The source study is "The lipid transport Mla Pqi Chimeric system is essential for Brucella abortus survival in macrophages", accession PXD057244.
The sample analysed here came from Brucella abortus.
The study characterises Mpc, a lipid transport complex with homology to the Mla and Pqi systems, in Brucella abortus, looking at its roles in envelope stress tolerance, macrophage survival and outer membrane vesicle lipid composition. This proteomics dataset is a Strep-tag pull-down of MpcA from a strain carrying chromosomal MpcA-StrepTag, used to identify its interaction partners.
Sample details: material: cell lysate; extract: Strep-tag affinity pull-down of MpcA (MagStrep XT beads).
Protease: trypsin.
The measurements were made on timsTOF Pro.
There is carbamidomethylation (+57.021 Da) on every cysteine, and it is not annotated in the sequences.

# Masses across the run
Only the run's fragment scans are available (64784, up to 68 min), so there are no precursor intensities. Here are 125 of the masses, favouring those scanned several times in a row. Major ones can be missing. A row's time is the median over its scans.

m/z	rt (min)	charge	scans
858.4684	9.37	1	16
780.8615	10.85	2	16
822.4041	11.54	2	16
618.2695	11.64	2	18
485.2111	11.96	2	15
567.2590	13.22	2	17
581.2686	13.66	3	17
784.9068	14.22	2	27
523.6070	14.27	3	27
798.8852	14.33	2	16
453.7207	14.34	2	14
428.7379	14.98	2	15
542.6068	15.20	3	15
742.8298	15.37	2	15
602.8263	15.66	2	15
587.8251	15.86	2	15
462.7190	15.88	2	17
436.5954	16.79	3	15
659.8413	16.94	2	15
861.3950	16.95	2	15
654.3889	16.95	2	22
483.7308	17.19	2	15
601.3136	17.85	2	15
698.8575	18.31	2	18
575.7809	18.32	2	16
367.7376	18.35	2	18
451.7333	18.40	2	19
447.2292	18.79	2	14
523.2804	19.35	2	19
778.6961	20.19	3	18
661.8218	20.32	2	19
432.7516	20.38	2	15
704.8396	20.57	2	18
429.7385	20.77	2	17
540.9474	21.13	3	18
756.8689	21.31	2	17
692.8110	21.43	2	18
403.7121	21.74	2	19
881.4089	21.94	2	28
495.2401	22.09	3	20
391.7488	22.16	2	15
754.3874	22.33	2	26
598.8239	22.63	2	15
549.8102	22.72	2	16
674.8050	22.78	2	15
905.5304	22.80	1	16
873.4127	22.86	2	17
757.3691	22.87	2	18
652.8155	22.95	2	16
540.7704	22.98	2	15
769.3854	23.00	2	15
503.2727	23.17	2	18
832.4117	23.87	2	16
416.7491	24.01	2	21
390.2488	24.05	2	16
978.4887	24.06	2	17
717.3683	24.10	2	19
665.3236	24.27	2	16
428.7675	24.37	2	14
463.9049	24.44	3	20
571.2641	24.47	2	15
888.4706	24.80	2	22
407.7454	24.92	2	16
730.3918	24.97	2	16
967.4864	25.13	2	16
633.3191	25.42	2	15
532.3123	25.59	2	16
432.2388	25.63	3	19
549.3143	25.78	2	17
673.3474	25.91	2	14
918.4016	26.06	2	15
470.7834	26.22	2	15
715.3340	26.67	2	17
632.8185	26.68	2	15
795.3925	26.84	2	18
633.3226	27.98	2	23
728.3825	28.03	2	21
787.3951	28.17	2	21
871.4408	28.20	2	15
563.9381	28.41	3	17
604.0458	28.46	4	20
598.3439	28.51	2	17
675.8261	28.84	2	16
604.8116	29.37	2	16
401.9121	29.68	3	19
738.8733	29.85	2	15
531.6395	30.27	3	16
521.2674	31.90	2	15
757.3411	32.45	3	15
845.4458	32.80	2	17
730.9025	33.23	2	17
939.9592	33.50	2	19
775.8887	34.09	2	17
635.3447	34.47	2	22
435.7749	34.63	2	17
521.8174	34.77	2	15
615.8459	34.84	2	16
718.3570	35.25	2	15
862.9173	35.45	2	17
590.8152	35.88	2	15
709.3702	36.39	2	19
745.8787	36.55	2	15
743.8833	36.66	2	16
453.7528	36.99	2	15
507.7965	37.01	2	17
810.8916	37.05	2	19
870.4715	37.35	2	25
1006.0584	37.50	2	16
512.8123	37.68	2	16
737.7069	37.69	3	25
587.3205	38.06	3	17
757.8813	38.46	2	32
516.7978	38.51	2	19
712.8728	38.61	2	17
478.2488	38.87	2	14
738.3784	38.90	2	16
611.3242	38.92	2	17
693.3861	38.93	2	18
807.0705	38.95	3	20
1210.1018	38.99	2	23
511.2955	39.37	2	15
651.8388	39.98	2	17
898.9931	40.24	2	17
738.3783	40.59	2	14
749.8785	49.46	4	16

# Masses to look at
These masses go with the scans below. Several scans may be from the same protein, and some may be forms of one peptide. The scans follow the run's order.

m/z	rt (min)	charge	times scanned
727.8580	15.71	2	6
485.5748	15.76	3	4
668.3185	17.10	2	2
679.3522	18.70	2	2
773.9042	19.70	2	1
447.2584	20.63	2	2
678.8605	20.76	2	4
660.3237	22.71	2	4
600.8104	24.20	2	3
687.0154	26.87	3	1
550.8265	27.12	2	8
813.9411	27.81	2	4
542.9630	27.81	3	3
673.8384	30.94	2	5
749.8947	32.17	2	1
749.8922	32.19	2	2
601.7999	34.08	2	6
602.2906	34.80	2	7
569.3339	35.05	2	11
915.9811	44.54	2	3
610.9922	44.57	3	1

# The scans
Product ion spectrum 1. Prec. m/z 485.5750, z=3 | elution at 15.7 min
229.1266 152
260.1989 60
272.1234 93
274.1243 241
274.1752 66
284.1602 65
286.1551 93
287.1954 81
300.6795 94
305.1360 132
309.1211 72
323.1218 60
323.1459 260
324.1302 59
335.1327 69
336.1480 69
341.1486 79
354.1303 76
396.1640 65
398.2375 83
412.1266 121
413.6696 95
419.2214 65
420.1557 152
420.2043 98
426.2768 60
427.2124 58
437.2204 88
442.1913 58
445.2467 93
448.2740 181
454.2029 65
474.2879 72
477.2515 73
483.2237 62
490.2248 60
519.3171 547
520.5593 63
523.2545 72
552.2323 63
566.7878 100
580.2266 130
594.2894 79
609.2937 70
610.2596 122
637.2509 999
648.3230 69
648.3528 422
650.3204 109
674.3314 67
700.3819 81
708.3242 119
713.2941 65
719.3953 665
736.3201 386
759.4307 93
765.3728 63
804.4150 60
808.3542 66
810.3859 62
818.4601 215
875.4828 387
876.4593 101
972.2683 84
What each peak is:
y2: 260.20
y4: 448.27
y5: 519.32
y6: 648.35
y7: 719.40
y8: 818.46
y9: 875.48
y11++: 566.79
b3: 323.15
b4: 420.20
b5: 580.23
b6: 637.25
b7: 736.32
y13-H2O++: 650.32
b3-H2O: 305.14
a5: 552.23
a7: 708.32
internal-AEA: 272.12
Hits: {"HANPCGVAEASTIK": "firm"}
From: Bifunctional purine biosynthesis protein PurH (purH, Q57B71)

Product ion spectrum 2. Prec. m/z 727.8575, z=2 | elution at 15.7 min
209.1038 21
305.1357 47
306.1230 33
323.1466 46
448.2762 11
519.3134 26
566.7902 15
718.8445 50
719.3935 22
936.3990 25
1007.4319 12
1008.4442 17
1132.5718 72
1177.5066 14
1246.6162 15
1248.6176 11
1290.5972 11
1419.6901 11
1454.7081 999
Same neutral mass as scan 1, at another charge and at about the same time. Recurring here: scan 1's b3, y4, y5, y7 and y11++.
What each peak is:
y4: 448.28
y5: 519.31
y7: 719.39
y11: 1132.57
y11++: 566.79
y12: 1246.62
b2: 209.10
b3: 323.15
b9: 936.40
b10: 1007.43
b3-H2O: 305.14
b3-NH3: 306.12
b12-H2O: 1177.51
b13-H2O: 1290.60
precursor-H2O++: 718.84
precursor: 1454.71
Hits: {"HANPCGVAEASTIK": "good"}
From: Bifunctional purine biosynthesis protein PurH (purH, Q57B71)

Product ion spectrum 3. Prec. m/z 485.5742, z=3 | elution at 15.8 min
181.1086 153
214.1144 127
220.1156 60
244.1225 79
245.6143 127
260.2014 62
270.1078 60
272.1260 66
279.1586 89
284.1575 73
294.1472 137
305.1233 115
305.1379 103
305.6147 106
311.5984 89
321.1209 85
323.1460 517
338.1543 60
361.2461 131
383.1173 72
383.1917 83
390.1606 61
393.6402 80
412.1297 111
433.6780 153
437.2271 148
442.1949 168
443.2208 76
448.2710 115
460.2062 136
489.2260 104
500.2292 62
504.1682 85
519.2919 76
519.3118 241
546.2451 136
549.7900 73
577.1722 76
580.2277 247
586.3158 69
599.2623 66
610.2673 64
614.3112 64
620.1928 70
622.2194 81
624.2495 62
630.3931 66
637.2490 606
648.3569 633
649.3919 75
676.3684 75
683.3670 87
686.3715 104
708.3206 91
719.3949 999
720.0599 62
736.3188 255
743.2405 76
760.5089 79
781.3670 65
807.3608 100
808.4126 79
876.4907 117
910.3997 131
The same neutral mass as scan 2, at another charge and at about the same time. The peaks in common include scan 2's b3, y4, y5 and y7.
What each peak is:
y2: 260.20
y3: 361.25
y4: 448.27
y5: 519.31
y6: 648.36
y7: 719.39
b3: 323.15
b5: 580.23
b6: 637.25
b7: 736.32
b8: 807.36
b3-H2O: 305.14
a2: 181.11
a7: 708.32
internal-AEA: 272.13
Hits: {"HANPCGVAEASTIK": "firm"}
From: Bifunctional purine biosynthesis protein PurH (purH, Q57B71)

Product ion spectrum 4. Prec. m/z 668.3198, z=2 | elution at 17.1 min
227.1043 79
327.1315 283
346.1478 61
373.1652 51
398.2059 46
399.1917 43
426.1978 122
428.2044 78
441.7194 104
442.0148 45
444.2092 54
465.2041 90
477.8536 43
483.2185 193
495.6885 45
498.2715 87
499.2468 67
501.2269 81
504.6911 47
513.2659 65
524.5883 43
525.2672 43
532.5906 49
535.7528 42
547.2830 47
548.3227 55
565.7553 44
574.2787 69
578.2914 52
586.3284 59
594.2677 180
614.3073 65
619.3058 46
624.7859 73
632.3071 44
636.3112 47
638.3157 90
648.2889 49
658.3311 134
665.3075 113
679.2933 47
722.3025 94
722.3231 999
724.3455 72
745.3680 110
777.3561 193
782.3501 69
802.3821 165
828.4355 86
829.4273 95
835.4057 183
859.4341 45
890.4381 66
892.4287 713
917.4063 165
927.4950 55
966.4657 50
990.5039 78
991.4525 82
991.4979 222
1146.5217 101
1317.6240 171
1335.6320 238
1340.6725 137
What each peak is:
y5: 594.27
y6: 665.31
y7: 722.32
y8: 835.41
y9: 892.43
y10: 991.50
b5: 444.21
b6: 501.23
b7: 614.31
y9-CH4SO: 828.44
y10-CH4SO: 927.50
b4-H2O: 327.13
b5-H2O: 426.20
b6-H2O: 483.22
precursor: 1335.63
Hits: {"DGATVGIGAGQM[+15.9949]SR": "good"}
From: Bifunctional purine biosynthesis protein PurH (purH, Q57B71)

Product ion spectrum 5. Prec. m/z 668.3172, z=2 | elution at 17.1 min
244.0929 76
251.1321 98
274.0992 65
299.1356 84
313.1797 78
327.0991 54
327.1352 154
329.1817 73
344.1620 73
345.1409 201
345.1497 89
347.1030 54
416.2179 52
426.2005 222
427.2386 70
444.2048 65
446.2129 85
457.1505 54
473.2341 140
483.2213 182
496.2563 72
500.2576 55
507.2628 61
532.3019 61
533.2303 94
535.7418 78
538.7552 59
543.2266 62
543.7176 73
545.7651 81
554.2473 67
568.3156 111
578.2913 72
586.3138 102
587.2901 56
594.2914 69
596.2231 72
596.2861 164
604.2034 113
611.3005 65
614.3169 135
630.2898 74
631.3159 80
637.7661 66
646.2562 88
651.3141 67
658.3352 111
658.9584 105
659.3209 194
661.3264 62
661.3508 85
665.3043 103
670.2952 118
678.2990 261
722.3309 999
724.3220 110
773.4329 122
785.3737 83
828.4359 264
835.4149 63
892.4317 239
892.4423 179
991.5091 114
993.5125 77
Same precursor as scan 4 and at about the same time. The peaks in common include scan 4's b5, b7, y6, y7, y8, y9 and y10.
What each peak is:
y6: 665.30
y7: 722.33
y8: 835.41
y9: 892.43
y10: 991.51
y10++: 496.26
b3: 244.09
b4: 345.14
b5: 444.20
b7: 614.32
y9-CH4SO: 828.44
b4-H2O: 327.14
b5-H2O: 426.20
b6-H2O: 483.22
a5: 416.22
precursor-H2O++: 659.32
internal-GATV: 329.18
Hits: {"DGATVGIGAGQM[+15.9949]SR": "good"}
From: Bifunctional purine biosynthesis protein PurH (purH, Q57B71)

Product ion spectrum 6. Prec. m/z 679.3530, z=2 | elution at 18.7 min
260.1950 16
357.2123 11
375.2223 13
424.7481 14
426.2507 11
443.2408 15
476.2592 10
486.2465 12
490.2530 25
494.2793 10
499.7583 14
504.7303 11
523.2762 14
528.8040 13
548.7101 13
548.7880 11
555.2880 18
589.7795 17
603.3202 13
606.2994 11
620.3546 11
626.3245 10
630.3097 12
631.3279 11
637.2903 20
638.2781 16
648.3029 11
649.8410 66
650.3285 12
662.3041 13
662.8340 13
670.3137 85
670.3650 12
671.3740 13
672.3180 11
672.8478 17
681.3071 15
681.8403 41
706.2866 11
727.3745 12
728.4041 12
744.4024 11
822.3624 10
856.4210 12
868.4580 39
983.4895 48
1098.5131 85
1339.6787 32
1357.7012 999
What each peak is:
y2: 260.20
y3: 375.22
y4: 490.25
b4: 426.25
b5: 555.29
b6: 626.32
b8: 868.46
b9: 983.49
b10: 1098.51
b11++: 606.30
y3-H2O: 357.21
precursor: 1357.70
Hits: {"RAPTEAELN[+0.9840]DLK": "good"}
From: Bifunctional purine biosynthesis protein PurH (purH, Q57B71)

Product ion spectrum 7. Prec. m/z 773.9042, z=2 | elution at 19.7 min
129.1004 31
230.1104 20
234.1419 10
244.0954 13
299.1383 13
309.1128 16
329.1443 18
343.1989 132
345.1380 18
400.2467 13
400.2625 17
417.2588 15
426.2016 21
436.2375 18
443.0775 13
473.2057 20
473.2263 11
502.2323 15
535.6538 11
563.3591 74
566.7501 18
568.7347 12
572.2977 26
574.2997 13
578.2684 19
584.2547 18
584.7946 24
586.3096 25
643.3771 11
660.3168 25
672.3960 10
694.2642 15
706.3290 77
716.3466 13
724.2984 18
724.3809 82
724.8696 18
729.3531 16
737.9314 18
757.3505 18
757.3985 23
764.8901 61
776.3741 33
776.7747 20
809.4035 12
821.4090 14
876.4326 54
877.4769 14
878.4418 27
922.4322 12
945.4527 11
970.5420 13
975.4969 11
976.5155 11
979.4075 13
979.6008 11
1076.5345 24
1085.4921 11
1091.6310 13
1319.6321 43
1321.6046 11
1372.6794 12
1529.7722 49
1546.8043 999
What each peak is:
y5: 578.27
y7: 706.33
y9: 876.43
y10: 975.50
y11: 1076.53
y12++: 574.30
y14: 1319.63
y14++: 660.32
y15++: 724.38
b3: 343.20
b6: 572.30
b15: 1372.68
precursor-H2O++: 764.89
internal-GAT: 230.11
internal-DGAT: 345.14
Hits: {"VKDGATVGIGAGQMSR": "firm"}
From: Bifunctional purine biosynthesis protein PurH (purH, Q57B71)

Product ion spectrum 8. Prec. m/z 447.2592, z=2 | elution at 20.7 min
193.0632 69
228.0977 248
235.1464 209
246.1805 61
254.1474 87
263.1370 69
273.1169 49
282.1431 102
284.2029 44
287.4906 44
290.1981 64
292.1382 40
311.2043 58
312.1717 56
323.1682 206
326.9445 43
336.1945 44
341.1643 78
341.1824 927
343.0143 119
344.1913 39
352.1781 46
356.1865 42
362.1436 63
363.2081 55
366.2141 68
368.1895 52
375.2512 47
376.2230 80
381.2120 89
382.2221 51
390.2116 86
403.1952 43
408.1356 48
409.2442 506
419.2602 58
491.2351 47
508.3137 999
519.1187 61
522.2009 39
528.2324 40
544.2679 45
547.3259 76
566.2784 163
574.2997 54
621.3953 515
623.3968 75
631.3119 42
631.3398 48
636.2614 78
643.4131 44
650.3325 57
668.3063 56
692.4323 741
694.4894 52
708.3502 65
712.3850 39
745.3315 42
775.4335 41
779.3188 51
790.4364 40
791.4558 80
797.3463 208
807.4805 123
What each peak is:
y2: 246.18
y3: 409.24
y4: 508.31
y5: 621.40
y5++: 311.20
y6: 692.43
b3: 273.12
b4-H2O: 368.19
b6-NH3: 631.31
internal-IVY: 376.22
Hits: {"SNAIVYVK": "firm"}
From: Bifunctional purine biosynthesis protein PurH (purH, Q57B71)

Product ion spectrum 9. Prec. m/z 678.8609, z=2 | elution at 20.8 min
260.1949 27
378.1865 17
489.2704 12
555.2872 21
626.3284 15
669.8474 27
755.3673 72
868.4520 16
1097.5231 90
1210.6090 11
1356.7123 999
Compared with scan 6, the neutral mass is about 0.98 Da lighter. The peaks in common include that scan's b5, b6, b8 and y2. Moved by the same mass: that scan's b10 to 1097.52, y4 to 489.27.
What each peak is:
y2: 260.19
y4: 489.27
b5: 555.29
b6: 626.33
b7: 755.37
b7++: 378.19
b8: 868.45
b10: 1097.52
b11: 1210.61
precursor-H2O++: 669.85
precursor: 1356.71
Hits: {"RAPTEAELNDLK": "firm"}
From: Bifunctional purine biosynthesis protein PurH (purH, Q57B71)

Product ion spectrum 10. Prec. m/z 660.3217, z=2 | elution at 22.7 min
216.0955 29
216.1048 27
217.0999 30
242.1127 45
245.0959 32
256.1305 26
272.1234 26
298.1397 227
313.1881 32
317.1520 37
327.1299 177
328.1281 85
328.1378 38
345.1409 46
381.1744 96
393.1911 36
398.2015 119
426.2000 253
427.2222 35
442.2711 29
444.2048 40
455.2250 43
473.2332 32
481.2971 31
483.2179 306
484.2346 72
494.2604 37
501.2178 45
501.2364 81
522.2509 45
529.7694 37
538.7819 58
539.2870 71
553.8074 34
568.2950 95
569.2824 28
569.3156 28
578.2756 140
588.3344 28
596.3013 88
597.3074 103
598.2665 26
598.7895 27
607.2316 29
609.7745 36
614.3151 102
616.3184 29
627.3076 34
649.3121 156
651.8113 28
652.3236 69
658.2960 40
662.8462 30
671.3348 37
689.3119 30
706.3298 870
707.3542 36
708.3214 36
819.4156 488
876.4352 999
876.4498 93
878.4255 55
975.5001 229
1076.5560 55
Relative to scan 5, the neutral mass is about 15.99 Da lighter. Recurring here: scan 5's b4, b5 and b7. Moved by the same mass: that scan's y6 to 649.31, y7 to 706.33, y8 to 819.42, y9 to 876.44, y10 to 975.50.
What each peak is:
y3: 393.19
y5: 578.28
y6: 649.31
y7: 706.33
y8: 819.42
y9: 876.44
y10: 975.50
y11: 1076.56
y11++: 538.78
b4: 345.14
b5: 444.20
b6: 501.24
b7: 614.32
b8: 671.33
y7-NH3: 689.31
y11-H2O++: 529.77
b4-H2O: 327.13
b5-H2O: 426.20
b6-H2O: 483.22
b7-H2O: 596.30
a3: 216.10
a6: 473.23
precursor-NH3++: 651.81
y11++ iso1: 539.29
Hits: {"DGATVGIGAGQMSR": "firm"}
From: Bifunctional purine biosynthesis protein PurH (purH, Q57B71)

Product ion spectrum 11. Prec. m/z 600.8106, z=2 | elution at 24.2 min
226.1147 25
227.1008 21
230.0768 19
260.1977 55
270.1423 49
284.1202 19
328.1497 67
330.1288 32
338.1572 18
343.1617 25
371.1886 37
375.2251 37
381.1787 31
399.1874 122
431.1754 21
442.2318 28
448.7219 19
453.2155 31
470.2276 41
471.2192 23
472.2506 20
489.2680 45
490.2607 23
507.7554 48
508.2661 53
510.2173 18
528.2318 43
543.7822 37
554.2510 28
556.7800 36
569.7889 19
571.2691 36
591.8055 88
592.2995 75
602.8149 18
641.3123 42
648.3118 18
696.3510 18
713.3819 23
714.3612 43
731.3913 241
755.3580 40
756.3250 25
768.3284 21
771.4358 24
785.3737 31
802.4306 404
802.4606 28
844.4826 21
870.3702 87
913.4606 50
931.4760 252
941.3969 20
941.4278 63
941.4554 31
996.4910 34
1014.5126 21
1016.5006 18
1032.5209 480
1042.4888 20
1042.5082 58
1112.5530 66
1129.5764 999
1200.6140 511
Compared with scan 9, this peptide measures about 156.10 Da lighter. Recurring here: scan 9's y2 and y4. Moved by the same mass: scan 9's b5 to 399.19 (b4 here), b6 to 470.23 (b5 here), b10 to 941.43 (b9 here).
What each peak is:
y2: 260.20
y3: 375.23
y4: 489.27
y6: 731.39
y7: 802.43
y8: 931.48
y9: 1032.52
y10: 1129.58
b3: 270.14
b4: 399.19
b5: 470.23
b9: 941.43
y6-H2O: 713.38
y6-NH3: 714.36
y8-H2O: 913.46
y9-H2O: 1014.51
y9-H2O++: 507.76
y10-NH3: 1112.55
y10-NH3++: 556.78
b4-H2O: 381.18
a5: 442.23
precursor-H2O++: 591.81
precursor-NH3++: 592.30
precursor: 1200.61
internal-ND: 230.08
internal-PTE: 328.15
internal-EAE: 330.13
internal-LND: 343.16
internal-TEAE: 431.18
internal-PTEAE: 528.23
internal-PTEAEL: 641.31
Hits: {"APTEAELNDLK": "firm"}
From: Bifunctional purine biosynthesis protein PurH (purH, Q57B71)

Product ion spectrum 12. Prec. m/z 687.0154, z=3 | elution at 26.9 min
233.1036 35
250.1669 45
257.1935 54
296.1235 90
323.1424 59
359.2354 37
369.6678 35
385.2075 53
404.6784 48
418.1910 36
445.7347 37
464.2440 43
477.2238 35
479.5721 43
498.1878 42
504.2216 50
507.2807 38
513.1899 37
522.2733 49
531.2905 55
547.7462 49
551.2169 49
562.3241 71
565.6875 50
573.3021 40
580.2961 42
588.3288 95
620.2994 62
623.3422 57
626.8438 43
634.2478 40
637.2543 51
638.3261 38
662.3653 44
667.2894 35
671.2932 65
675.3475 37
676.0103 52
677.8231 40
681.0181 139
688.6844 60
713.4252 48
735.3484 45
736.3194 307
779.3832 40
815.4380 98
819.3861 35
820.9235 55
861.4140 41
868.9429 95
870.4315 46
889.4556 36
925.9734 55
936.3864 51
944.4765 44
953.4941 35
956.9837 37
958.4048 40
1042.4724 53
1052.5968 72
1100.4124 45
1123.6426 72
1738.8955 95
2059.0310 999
Against scan 1, this peptide measures about 604.32 Da heavier. Shared peaks include scan 1's b3, b6 and b7. Moved by the same mass, divided by the ion's charge: scan 1's y4 to 1052.60 (y9 here), y5 to 1123.64 (y10 here), y11++ to 868.94 (y16++ here).
What each peak is:
y5: 623.34
y9: 1052.60
y10: 1123.64
y10++: 562.32
y11++: 626.84
y12++: 662.37
y16++: 868.94
y17++: 925.97
b3: 323.14
b6: 637.25
b7: 736.32
b9: 936.39
b10++: 504.22
b11++: 547.75
b18++: 956.98
precursor-H2O+++: 681.02
precursor: 2059.03
Hits: {"HANPCGVAEASTIKEAYLK": "firm"}
From: Bifunctional purine biosynthesis protein PurH (purH, Q57B71)

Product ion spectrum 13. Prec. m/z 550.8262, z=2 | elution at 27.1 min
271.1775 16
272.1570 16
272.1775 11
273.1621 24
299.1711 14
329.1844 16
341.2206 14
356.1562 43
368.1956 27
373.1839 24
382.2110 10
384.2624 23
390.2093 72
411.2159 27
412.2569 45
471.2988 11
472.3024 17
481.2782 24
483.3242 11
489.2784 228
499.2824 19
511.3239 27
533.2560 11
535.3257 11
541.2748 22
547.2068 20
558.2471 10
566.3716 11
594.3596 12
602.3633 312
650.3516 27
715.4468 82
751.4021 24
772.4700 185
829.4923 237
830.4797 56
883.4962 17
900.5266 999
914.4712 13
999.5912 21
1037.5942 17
What each peak is:
y3: 390.21
y4: 489.28
y5: 602.36
y6: 715.45
y7: 772.47
y8: 829.49
y9: 900.53
y10: 999.59
b3: 272.16
b4: 329.18
b6: 499.28
y3-NH3: 373.18
y9-NH3: 883.50
b5-H2O: 368.20
b6-H2O: 481.28
b7-H2O: 594.36
internal-AGGL: 299.17
internal-LVQ: 341.22
Hits: {"TVAGGLLVQSR": "firm"}
From: Bifunctional purine biosynthesis protein PurH (purH, Q57B71)

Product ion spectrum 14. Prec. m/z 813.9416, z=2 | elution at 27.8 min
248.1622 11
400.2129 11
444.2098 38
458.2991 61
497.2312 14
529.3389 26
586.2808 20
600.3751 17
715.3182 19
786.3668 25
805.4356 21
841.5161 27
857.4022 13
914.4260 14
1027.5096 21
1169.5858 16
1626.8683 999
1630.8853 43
What each peak is:
y2: 248.16
y4: 458.30
y5: 529.34
y6: 600.38
y9: 841.52
b4: 444.21
b6: 586.28
b8: 786.37
b9: 857.40
b10: 914.43
b11: 1027.51
b13: 1169.59
b5-H2O: 497.23
precursor-NH3++: 805.44
precursor: 1626.87
Hits: {"KAEDAAEAAGLAAPLTK": "firm"}
From: Bifunctional purine biosynthesis protein PurH (purH, Q57B71)

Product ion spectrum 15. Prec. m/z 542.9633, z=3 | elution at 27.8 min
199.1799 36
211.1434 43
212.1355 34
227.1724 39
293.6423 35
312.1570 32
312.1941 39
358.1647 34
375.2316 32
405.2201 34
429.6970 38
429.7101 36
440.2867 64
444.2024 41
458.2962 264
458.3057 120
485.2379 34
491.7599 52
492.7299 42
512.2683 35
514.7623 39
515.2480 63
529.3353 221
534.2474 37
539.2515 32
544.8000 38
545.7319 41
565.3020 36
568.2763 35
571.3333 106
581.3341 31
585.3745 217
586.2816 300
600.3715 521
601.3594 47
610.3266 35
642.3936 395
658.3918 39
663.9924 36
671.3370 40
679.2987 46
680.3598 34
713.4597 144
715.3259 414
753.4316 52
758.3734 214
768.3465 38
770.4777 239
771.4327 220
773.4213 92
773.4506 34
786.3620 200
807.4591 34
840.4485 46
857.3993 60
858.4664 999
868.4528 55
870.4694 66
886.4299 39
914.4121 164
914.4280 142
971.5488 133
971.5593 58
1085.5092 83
The same neutral mass as scan 14, at another charge and at about the same time. The peaks in common include scan 14's b4, b6, b8, b9, b10, y4, y5 and y6.
What each peak is:
y4: 458.30
y5: 529.34
y6: 600.37
y7: 713.46
y8: 770.48
b4: 444.20
b5: 515.25
b6: 586.28
b6++: 293.64
b7: 715.33
b7++: 358.16
b8: 786.36
b9: 857.40
b10: 914.43
y4-H2O: 440.29
b3-NH3: 312.16
b6-H2O: 568.28
b8-H2O: 768.35
a10: 886.43
internal-PL: 211.14
internal-PLT: 312.19
Hits: {"KAEDAAEAAGLAAPLTK": "firm"}
From: Bifunctional purine biosynthesis protein PurH (purH, Q57B71)
Likely interfering peptide: LLSEGPIVTR (2+, m/z 542.82): y5 585.37, y6 642.39, y7 771.43, y8 858.47, y9 971.55

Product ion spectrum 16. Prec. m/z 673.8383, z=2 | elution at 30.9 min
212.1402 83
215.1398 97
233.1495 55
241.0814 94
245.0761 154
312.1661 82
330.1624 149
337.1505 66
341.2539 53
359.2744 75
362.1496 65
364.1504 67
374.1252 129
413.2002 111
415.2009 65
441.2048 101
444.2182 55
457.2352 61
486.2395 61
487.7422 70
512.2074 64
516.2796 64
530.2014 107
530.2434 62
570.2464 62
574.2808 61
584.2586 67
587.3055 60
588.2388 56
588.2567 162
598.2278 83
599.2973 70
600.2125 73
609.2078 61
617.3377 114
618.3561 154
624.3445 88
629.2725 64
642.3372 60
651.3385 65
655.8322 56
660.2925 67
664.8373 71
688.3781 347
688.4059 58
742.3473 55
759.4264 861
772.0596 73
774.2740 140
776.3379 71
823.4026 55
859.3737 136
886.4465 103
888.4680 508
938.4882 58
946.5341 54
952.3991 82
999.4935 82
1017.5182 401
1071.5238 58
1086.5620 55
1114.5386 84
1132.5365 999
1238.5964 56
What each peak is:
y6: 688.38
y7: 759.43
y8: 888.47
y9: 1017.52
y10: 1132.54
b2: 215.14
b3: 330.16
b5: 588.26
b8: 859.37
y3-H2O: 341.25
y9-H2O: 999.49
y10-H2O: 1114.54
b4-H2O: 441.20
b5-H2O: 570.25
precursor-H2O++: 664.84
internal-DE: 245.08
Hits: {"TLDEEAAEEIVK": "firm"}
From: Bifunctional purine biosynthesis protein PurH (purH, Q57B71)

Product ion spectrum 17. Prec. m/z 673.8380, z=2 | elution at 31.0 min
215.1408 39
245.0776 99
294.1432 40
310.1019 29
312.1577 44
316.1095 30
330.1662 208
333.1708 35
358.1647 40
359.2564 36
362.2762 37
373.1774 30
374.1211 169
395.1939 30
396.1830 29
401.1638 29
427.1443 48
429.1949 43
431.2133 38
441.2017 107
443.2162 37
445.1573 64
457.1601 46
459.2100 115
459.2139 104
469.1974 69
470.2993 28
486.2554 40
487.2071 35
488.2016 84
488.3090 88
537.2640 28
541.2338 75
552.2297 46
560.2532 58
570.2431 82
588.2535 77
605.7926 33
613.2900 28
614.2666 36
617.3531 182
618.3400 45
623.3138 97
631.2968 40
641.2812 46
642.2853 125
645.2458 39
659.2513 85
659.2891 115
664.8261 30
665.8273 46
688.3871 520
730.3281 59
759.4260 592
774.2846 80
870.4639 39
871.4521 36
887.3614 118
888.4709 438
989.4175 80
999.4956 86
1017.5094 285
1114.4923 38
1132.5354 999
The same precursor as scan 16 and at about the same time. Recurring here: scan 16's b2, b3, b5, y6, y7, y8, y9 and y10.
What each peak is:
y4: 488.31
y5: 617.35
y6: 688.39
y7: 759.43
y8: 888.47
y9: 1017.51
y10: 1132.54
y11++: 623.31
b2: 215.14
b3: 330.17
b4: 459.21
b5: 588.25
b6: 659.29
b7: 730.33
y4-H2O: 470.30
y8-H2O: 870.46
y8-NH3: 871.45
y9-H2O: 999.50
b3-H2O: 312.16
b4-H2O: 441.20
b5-H2O: 570.24
b6-H2O: 641.28
a4: 431.21
a5: 560.25
a6: 631.30
precursor-H2O++: 664.83
internal-DE: 245.08
internal-DEE: 374.12
internal-AEEI: 443.22
internal-DEEA: 445.16
internal-LDEE: 487.21
Hits: {"TLDEEAAEEIVK": "firm"}
From: Bifunctional purine biosynthesis protein PurH (purH, Q57B71)

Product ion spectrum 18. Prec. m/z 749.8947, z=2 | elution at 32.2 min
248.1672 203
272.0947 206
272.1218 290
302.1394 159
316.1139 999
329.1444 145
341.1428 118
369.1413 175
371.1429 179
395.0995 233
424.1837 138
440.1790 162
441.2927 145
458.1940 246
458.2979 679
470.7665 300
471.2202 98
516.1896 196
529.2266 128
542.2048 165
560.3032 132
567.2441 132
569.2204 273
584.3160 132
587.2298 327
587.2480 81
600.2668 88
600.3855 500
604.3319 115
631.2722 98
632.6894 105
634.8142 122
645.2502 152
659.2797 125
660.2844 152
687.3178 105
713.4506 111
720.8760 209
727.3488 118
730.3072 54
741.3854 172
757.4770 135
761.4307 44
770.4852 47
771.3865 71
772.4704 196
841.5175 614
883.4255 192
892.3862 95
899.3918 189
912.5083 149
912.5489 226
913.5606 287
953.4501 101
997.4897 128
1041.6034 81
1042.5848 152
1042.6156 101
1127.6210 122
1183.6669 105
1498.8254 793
Compared with scan 15, this peptide measures about 128.09 Da lighter. The peaks in common include that scan's y4, y7 and y8. Moved by the same mass: scan 15's b4 to 316.11 (b3 here), b6 to 458.19 (b5 here), b7 to 587.23 (b6 here).
What each peak is:
y4: 458.30
y7: 713.45
y8: 770.49
y9: 841.52
y10: 912.55
y11: 1041.60
y13: 1183.67
b3: 316.11
b5: 458.19
b6: 587.23
b4-H2O: 369.14
b5-H2O: 440.18
b6-H2O: 569.22
precursor-NH3++: 741.39
internal-AAE: 272.12
internal-EAAG: 329.14
y11 iso1: 1042.62
Hits: {"AEDAAEAAGLAAPLTK": "good"}
From: Bifunctional purine biosynthesis protein PurH (purH, Q57B71)

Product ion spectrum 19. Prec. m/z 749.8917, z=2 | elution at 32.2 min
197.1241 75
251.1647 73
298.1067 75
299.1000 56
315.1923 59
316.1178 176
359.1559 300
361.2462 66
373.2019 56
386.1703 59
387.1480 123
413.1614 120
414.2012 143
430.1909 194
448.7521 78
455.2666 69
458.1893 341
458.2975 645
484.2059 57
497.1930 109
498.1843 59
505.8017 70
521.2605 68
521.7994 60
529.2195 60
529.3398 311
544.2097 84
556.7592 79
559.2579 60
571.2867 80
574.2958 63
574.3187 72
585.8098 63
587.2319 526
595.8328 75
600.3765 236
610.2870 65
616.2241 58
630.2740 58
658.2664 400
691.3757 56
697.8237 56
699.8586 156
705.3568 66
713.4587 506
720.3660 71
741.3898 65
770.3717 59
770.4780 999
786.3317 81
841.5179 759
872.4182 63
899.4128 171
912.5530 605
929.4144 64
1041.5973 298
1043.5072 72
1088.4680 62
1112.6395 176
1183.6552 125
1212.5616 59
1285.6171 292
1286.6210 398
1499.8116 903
Same precursor as scan 18 and at about the same time. The peaks in common include that scan's b6, y4, y7, y8, y9, y10, y11 and y13.
What each peak is:
y3: 361.25
y4: 458.30
y5: 529.34
y6: 600.38
y7: 713.46
y8: 770.48
y9: 841.52
y10: 912.55
y11: 1041.60
y12: 1112.64
y13: 1183.66
b3: 316.12
b4: 387.15
b5: 458.19
b6: 587.23
b7: 658.27
b9: 786.33
b10: 899.41
b3-H2O: 298.11
a4: 359.16
a7: 630.27
precursor-NH3++: 741.39
Hits: {"AEDAAEAAGLAAPLTK": "firm"}
From: Bifunctional purine biosynthesis protein PurH (purH, Q57B71)

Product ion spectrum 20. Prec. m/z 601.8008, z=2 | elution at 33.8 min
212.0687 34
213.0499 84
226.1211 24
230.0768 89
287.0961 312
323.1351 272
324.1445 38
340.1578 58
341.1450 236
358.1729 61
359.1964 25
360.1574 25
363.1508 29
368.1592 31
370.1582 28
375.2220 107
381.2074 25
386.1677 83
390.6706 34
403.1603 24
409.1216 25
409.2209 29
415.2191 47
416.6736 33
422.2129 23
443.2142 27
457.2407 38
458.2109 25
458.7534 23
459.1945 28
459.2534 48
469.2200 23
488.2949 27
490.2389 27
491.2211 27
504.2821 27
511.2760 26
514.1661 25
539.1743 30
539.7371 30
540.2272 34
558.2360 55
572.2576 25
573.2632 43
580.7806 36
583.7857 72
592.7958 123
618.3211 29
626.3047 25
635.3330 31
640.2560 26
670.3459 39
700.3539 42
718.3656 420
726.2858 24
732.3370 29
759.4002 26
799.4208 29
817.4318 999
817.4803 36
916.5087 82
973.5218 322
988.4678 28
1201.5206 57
What each peak is:
y3: 375.22
y6: 718.37
y7: 817.43
y7++: 409.22
y8: 916.51
y8++: 458.75
y9: 973.52
b2: 230.08
b3: 287.10
b4: 386.17
y6-H2O: 700.35
y7-H2O: 799.42
b2-H2O: 212.07
b2-NH3: 213.05
b4-H2O: 368.16
a4: 358.17
precursor-H2O++: 592.80
internal-VDDL: 443.21
Hits: {"DNGVVDDLDLK": "firm"}
From: Bifunctional purine biosynthesis protein PurH (purH, Q57B71)

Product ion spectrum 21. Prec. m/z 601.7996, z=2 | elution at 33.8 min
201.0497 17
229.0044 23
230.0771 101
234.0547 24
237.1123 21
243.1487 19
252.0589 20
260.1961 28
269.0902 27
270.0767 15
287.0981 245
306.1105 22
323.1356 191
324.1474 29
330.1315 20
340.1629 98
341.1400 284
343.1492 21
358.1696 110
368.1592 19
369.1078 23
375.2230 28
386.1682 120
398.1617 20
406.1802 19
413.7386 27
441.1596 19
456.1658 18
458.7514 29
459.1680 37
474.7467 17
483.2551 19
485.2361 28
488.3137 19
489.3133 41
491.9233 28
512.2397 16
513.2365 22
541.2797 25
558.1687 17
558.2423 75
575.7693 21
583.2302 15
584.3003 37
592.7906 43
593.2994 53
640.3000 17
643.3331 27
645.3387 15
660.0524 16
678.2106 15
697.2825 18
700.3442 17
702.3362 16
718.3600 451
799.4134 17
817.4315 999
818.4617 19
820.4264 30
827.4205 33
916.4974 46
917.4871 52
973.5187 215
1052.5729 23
The same precursor as scan 20 and at about the same time. Recurring here: scan 20's b3, b4, y3, y6, y7, y8, y8++ and y9.
What each peak is:
y2: 260.20
y3: 375.22
y6: 718.36
y7: 817.43
y8: 916.50
y8++: 458.75
y9: 973.52
b2: 230.08
b3: 287.10
b4: 386.17
b5: 485.24
y6-H2O: 700.34
y7-H2O: 799.41
b3-H2O: 269.09
b4-H2O: 368.16
b6-NH3: 583.23
b7-H2O: 697.28
a4: 358.17
precursor-H2O++: 592.79
internal-VDD: 330.13
internal-DDLD: 459.17
Hits: {"DNGVVDDLDLK": "firm"}
From: Bifunctional purine biosynthesis protein PurH (purH, Q57B71)

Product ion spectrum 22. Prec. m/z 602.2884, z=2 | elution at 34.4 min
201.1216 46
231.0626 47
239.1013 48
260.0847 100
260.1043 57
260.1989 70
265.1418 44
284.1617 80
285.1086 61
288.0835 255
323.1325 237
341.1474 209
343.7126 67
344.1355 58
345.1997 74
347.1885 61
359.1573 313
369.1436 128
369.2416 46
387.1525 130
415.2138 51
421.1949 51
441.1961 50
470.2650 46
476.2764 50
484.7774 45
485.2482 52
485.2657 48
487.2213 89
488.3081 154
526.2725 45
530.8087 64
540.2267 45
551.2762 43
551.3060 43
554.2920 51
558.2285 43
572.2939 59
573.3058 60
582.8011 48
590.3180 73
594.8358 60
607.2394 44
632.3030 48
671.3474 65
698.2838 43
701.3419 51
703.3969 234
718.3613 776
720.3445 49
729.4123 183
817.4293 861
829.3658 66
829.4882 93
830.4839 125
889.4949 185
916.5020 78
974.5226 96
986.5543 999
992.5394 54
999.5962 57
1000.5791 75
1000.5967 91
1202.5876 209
Relative to scan 20, this peptide measures about 0.98 Da heavier. Shared peaks include scan 20's y6, y7 and y8. Shifted by that mass: scan 20's b4 to 387.15.
What each peak is:
y2: 260.20
y4: 488.31
y6: 718.36
y7: 817.43
y8: 916.50
b2: 231.06
b3: 288.08
b4: 387.15
b8: 829.37
y6-NH3: 701.34
b4-H2O: 369.14
a3: 260.08
a4: 359.16
Hits: {"DN[+0.9840]GVVDDLDLK": "firm"}
From: Bifunctional purine biosynthesis protein PurH (purH, Q57B71)

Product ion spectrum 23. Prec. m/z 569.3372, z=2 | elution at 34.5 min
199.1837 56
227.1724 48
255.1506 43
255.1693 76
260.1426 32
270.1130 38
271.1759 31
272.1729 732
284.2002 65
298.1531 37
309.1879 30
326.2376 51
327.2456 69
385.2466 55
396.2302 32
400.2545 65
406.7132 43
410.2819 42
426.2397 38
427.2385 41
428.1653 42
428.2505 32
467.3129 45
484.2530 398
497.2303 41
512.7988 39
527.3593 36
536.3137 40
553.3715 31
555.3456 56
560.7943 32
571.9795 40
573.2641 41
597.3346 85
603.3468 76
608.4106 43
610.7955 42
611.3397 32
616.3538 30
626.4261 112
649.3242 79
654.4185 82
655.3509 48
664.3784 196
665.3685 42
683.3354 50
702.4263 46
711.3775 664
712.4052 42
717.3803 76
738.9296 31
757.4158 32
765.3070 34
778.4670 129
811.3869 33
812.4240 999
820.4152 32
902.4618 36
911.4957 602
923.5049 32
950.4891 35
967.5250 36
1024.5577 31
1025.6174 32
What each peak is:
y2: 272.17
y4: 484.25
y5: 597.33
y7: 711.38
y8: 812.42
y8++: 406.71
y9: 911.50
y10++: 512.80
b2: 227.17
b3: 326.24
b7: 654.42
a2: 199.18
a7: 626.43
Hits: {"LLVTGGLPDPR": "firm"}
From: Bifunctional purine biosynthesis protein PurH (purH, Q57B71)

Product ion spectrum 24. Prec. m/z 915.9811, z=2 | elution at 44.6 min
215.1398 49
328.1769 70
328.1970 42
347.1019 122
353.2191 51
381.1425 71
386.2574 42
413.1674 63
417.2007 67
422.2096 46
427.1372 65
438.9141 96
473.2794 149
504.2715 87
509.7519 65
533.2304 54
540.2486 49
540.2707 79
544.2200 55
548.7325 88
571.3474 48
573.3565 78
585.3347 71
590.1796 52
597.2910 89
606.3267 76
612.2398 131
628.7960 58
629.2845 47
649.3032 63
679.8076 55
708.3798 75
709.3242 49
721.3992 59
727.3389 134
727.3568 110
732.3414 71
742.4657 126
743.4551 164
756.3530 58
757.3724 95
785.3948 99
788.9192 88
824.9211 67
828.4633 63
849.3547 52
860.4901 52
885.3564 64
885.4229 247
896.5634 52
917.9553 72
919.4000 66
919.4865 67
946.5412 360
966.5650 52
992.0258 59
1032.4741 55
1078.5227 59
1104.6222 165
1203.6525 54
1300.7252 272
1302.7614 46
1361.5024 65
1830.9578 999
What each peak is:
y4: 473.28
y9: 946.54
y13: 1300.73
y14++: 708.38
b7: 727.34
b10: 1032.47
b7-H2O: 709.32
internal-ACD: 347.10
Hits: {"ALACDPVSAFGGIVALNR": "good"}
From: Bifunctional purine biosynthesis protein PurH (purH, Q57B71)

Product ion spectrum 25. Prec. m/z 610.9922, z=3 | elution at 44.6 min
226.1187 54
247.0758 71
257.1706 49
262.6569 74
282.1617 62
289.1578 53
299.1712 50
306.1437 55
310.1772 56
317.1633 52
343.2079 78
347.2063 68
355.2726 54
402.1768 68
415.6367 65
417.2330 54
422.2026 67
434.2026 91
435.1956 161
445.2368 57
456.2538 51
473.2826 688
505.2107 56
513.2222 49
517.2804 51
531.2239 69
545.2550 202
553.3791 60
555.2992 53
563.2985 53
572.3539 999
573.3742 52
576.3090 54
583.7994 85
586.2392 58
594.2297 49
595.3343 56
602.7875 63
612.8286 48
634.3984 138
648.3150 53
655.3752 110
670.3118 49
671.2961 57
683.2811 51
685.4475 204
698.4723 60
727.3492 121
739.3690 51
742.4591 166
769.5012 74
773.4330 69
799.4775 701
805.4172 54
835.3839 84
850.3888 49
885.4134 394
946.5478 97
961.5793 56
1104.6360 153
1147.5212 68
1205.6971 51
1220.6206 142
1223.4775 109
Same neutral mass as scan 24, at another charge and at about the same time. Recurring here: scan 24's b7, y4 and y9.
What each peak is:
y2: 289.16
y4: 473.28
y5: 572.35
y6: 685.45
y7: 742.46
y8: 799.48
y9: 946.55
y11: 1104.64
b5: 531.22
b7: 727.35
b9: 885.41
y4-NH3: 456.25
b5-H2O: 513.22
internal-ALN: 299.17
internal-SAF: 306.14
Hits: {"ALACDPVSAFGGIVALNR": "firm"}
From: Bifunctional purine biosynthesis protein PurH (purH, Q57B71)

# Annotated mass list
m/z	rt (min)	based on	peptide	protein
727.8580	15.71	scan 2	HANPCGVAEASTIK	purH
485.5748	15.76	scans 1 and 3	HANPCGVAEASTIK	purH
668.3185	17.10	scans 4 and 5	DGATVGIGAGQM[+15.9949]SR	purH
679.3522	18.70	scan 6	RAPTEAELN[+0.9840]DLK	purH
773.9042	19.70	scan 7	VKDGATVGIGAGQMSR	purH
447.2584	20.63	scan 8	SNAIVYVK	purH
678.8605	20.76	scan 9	RAPTEAELNDLK	purH
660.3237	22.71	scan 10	DGATVGIGAGQMSR	purH
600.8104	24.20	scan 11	APTEAELNDLK	purH
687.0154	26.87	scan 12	HANPCGVAEASTIKEAYLK	purH
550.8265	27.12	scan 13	TVAGGLLVQSR	purH
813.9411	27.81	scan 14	KAEDAAEAAGLAAPLTK	purH
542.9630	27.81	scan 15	KAEDAAEAAGLAAPLTK	purH
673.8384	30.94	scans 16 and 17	TLDEEAAEEIVK	purH
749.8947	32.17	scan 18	AEDAAEAAGLAAPLTK	purH
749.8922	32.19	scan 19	AEDAAEAAGLAAPLTK	purH
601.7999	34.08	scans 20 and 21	DNGVVDDLDLK	purH
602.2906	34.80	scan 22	DN[+0.9840]GVVDDLDLK	purH
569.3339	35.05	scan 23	LLVTGGLPDPR	purH
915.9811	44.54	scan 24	ALACDPVSAFGGIVALNR	purH
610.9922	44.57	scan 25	ALACDPVSAFGGIVALNR	purH

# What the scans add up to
- Scans 1, 2, 3, 4, 5, 6, 7, 8, 9, 10, 11, 12, 13, 14, 15, 16, 17, 18, 19, 20, 21, 22, 23, 24 and 25: 14 peptides of Bifunctional purine biosynthesis protein PurH (purH, Q57B71). These scans cover residues 290-338, 365-375, 383-404, 409-420, 431-452 and 462-478 of its 538 residues.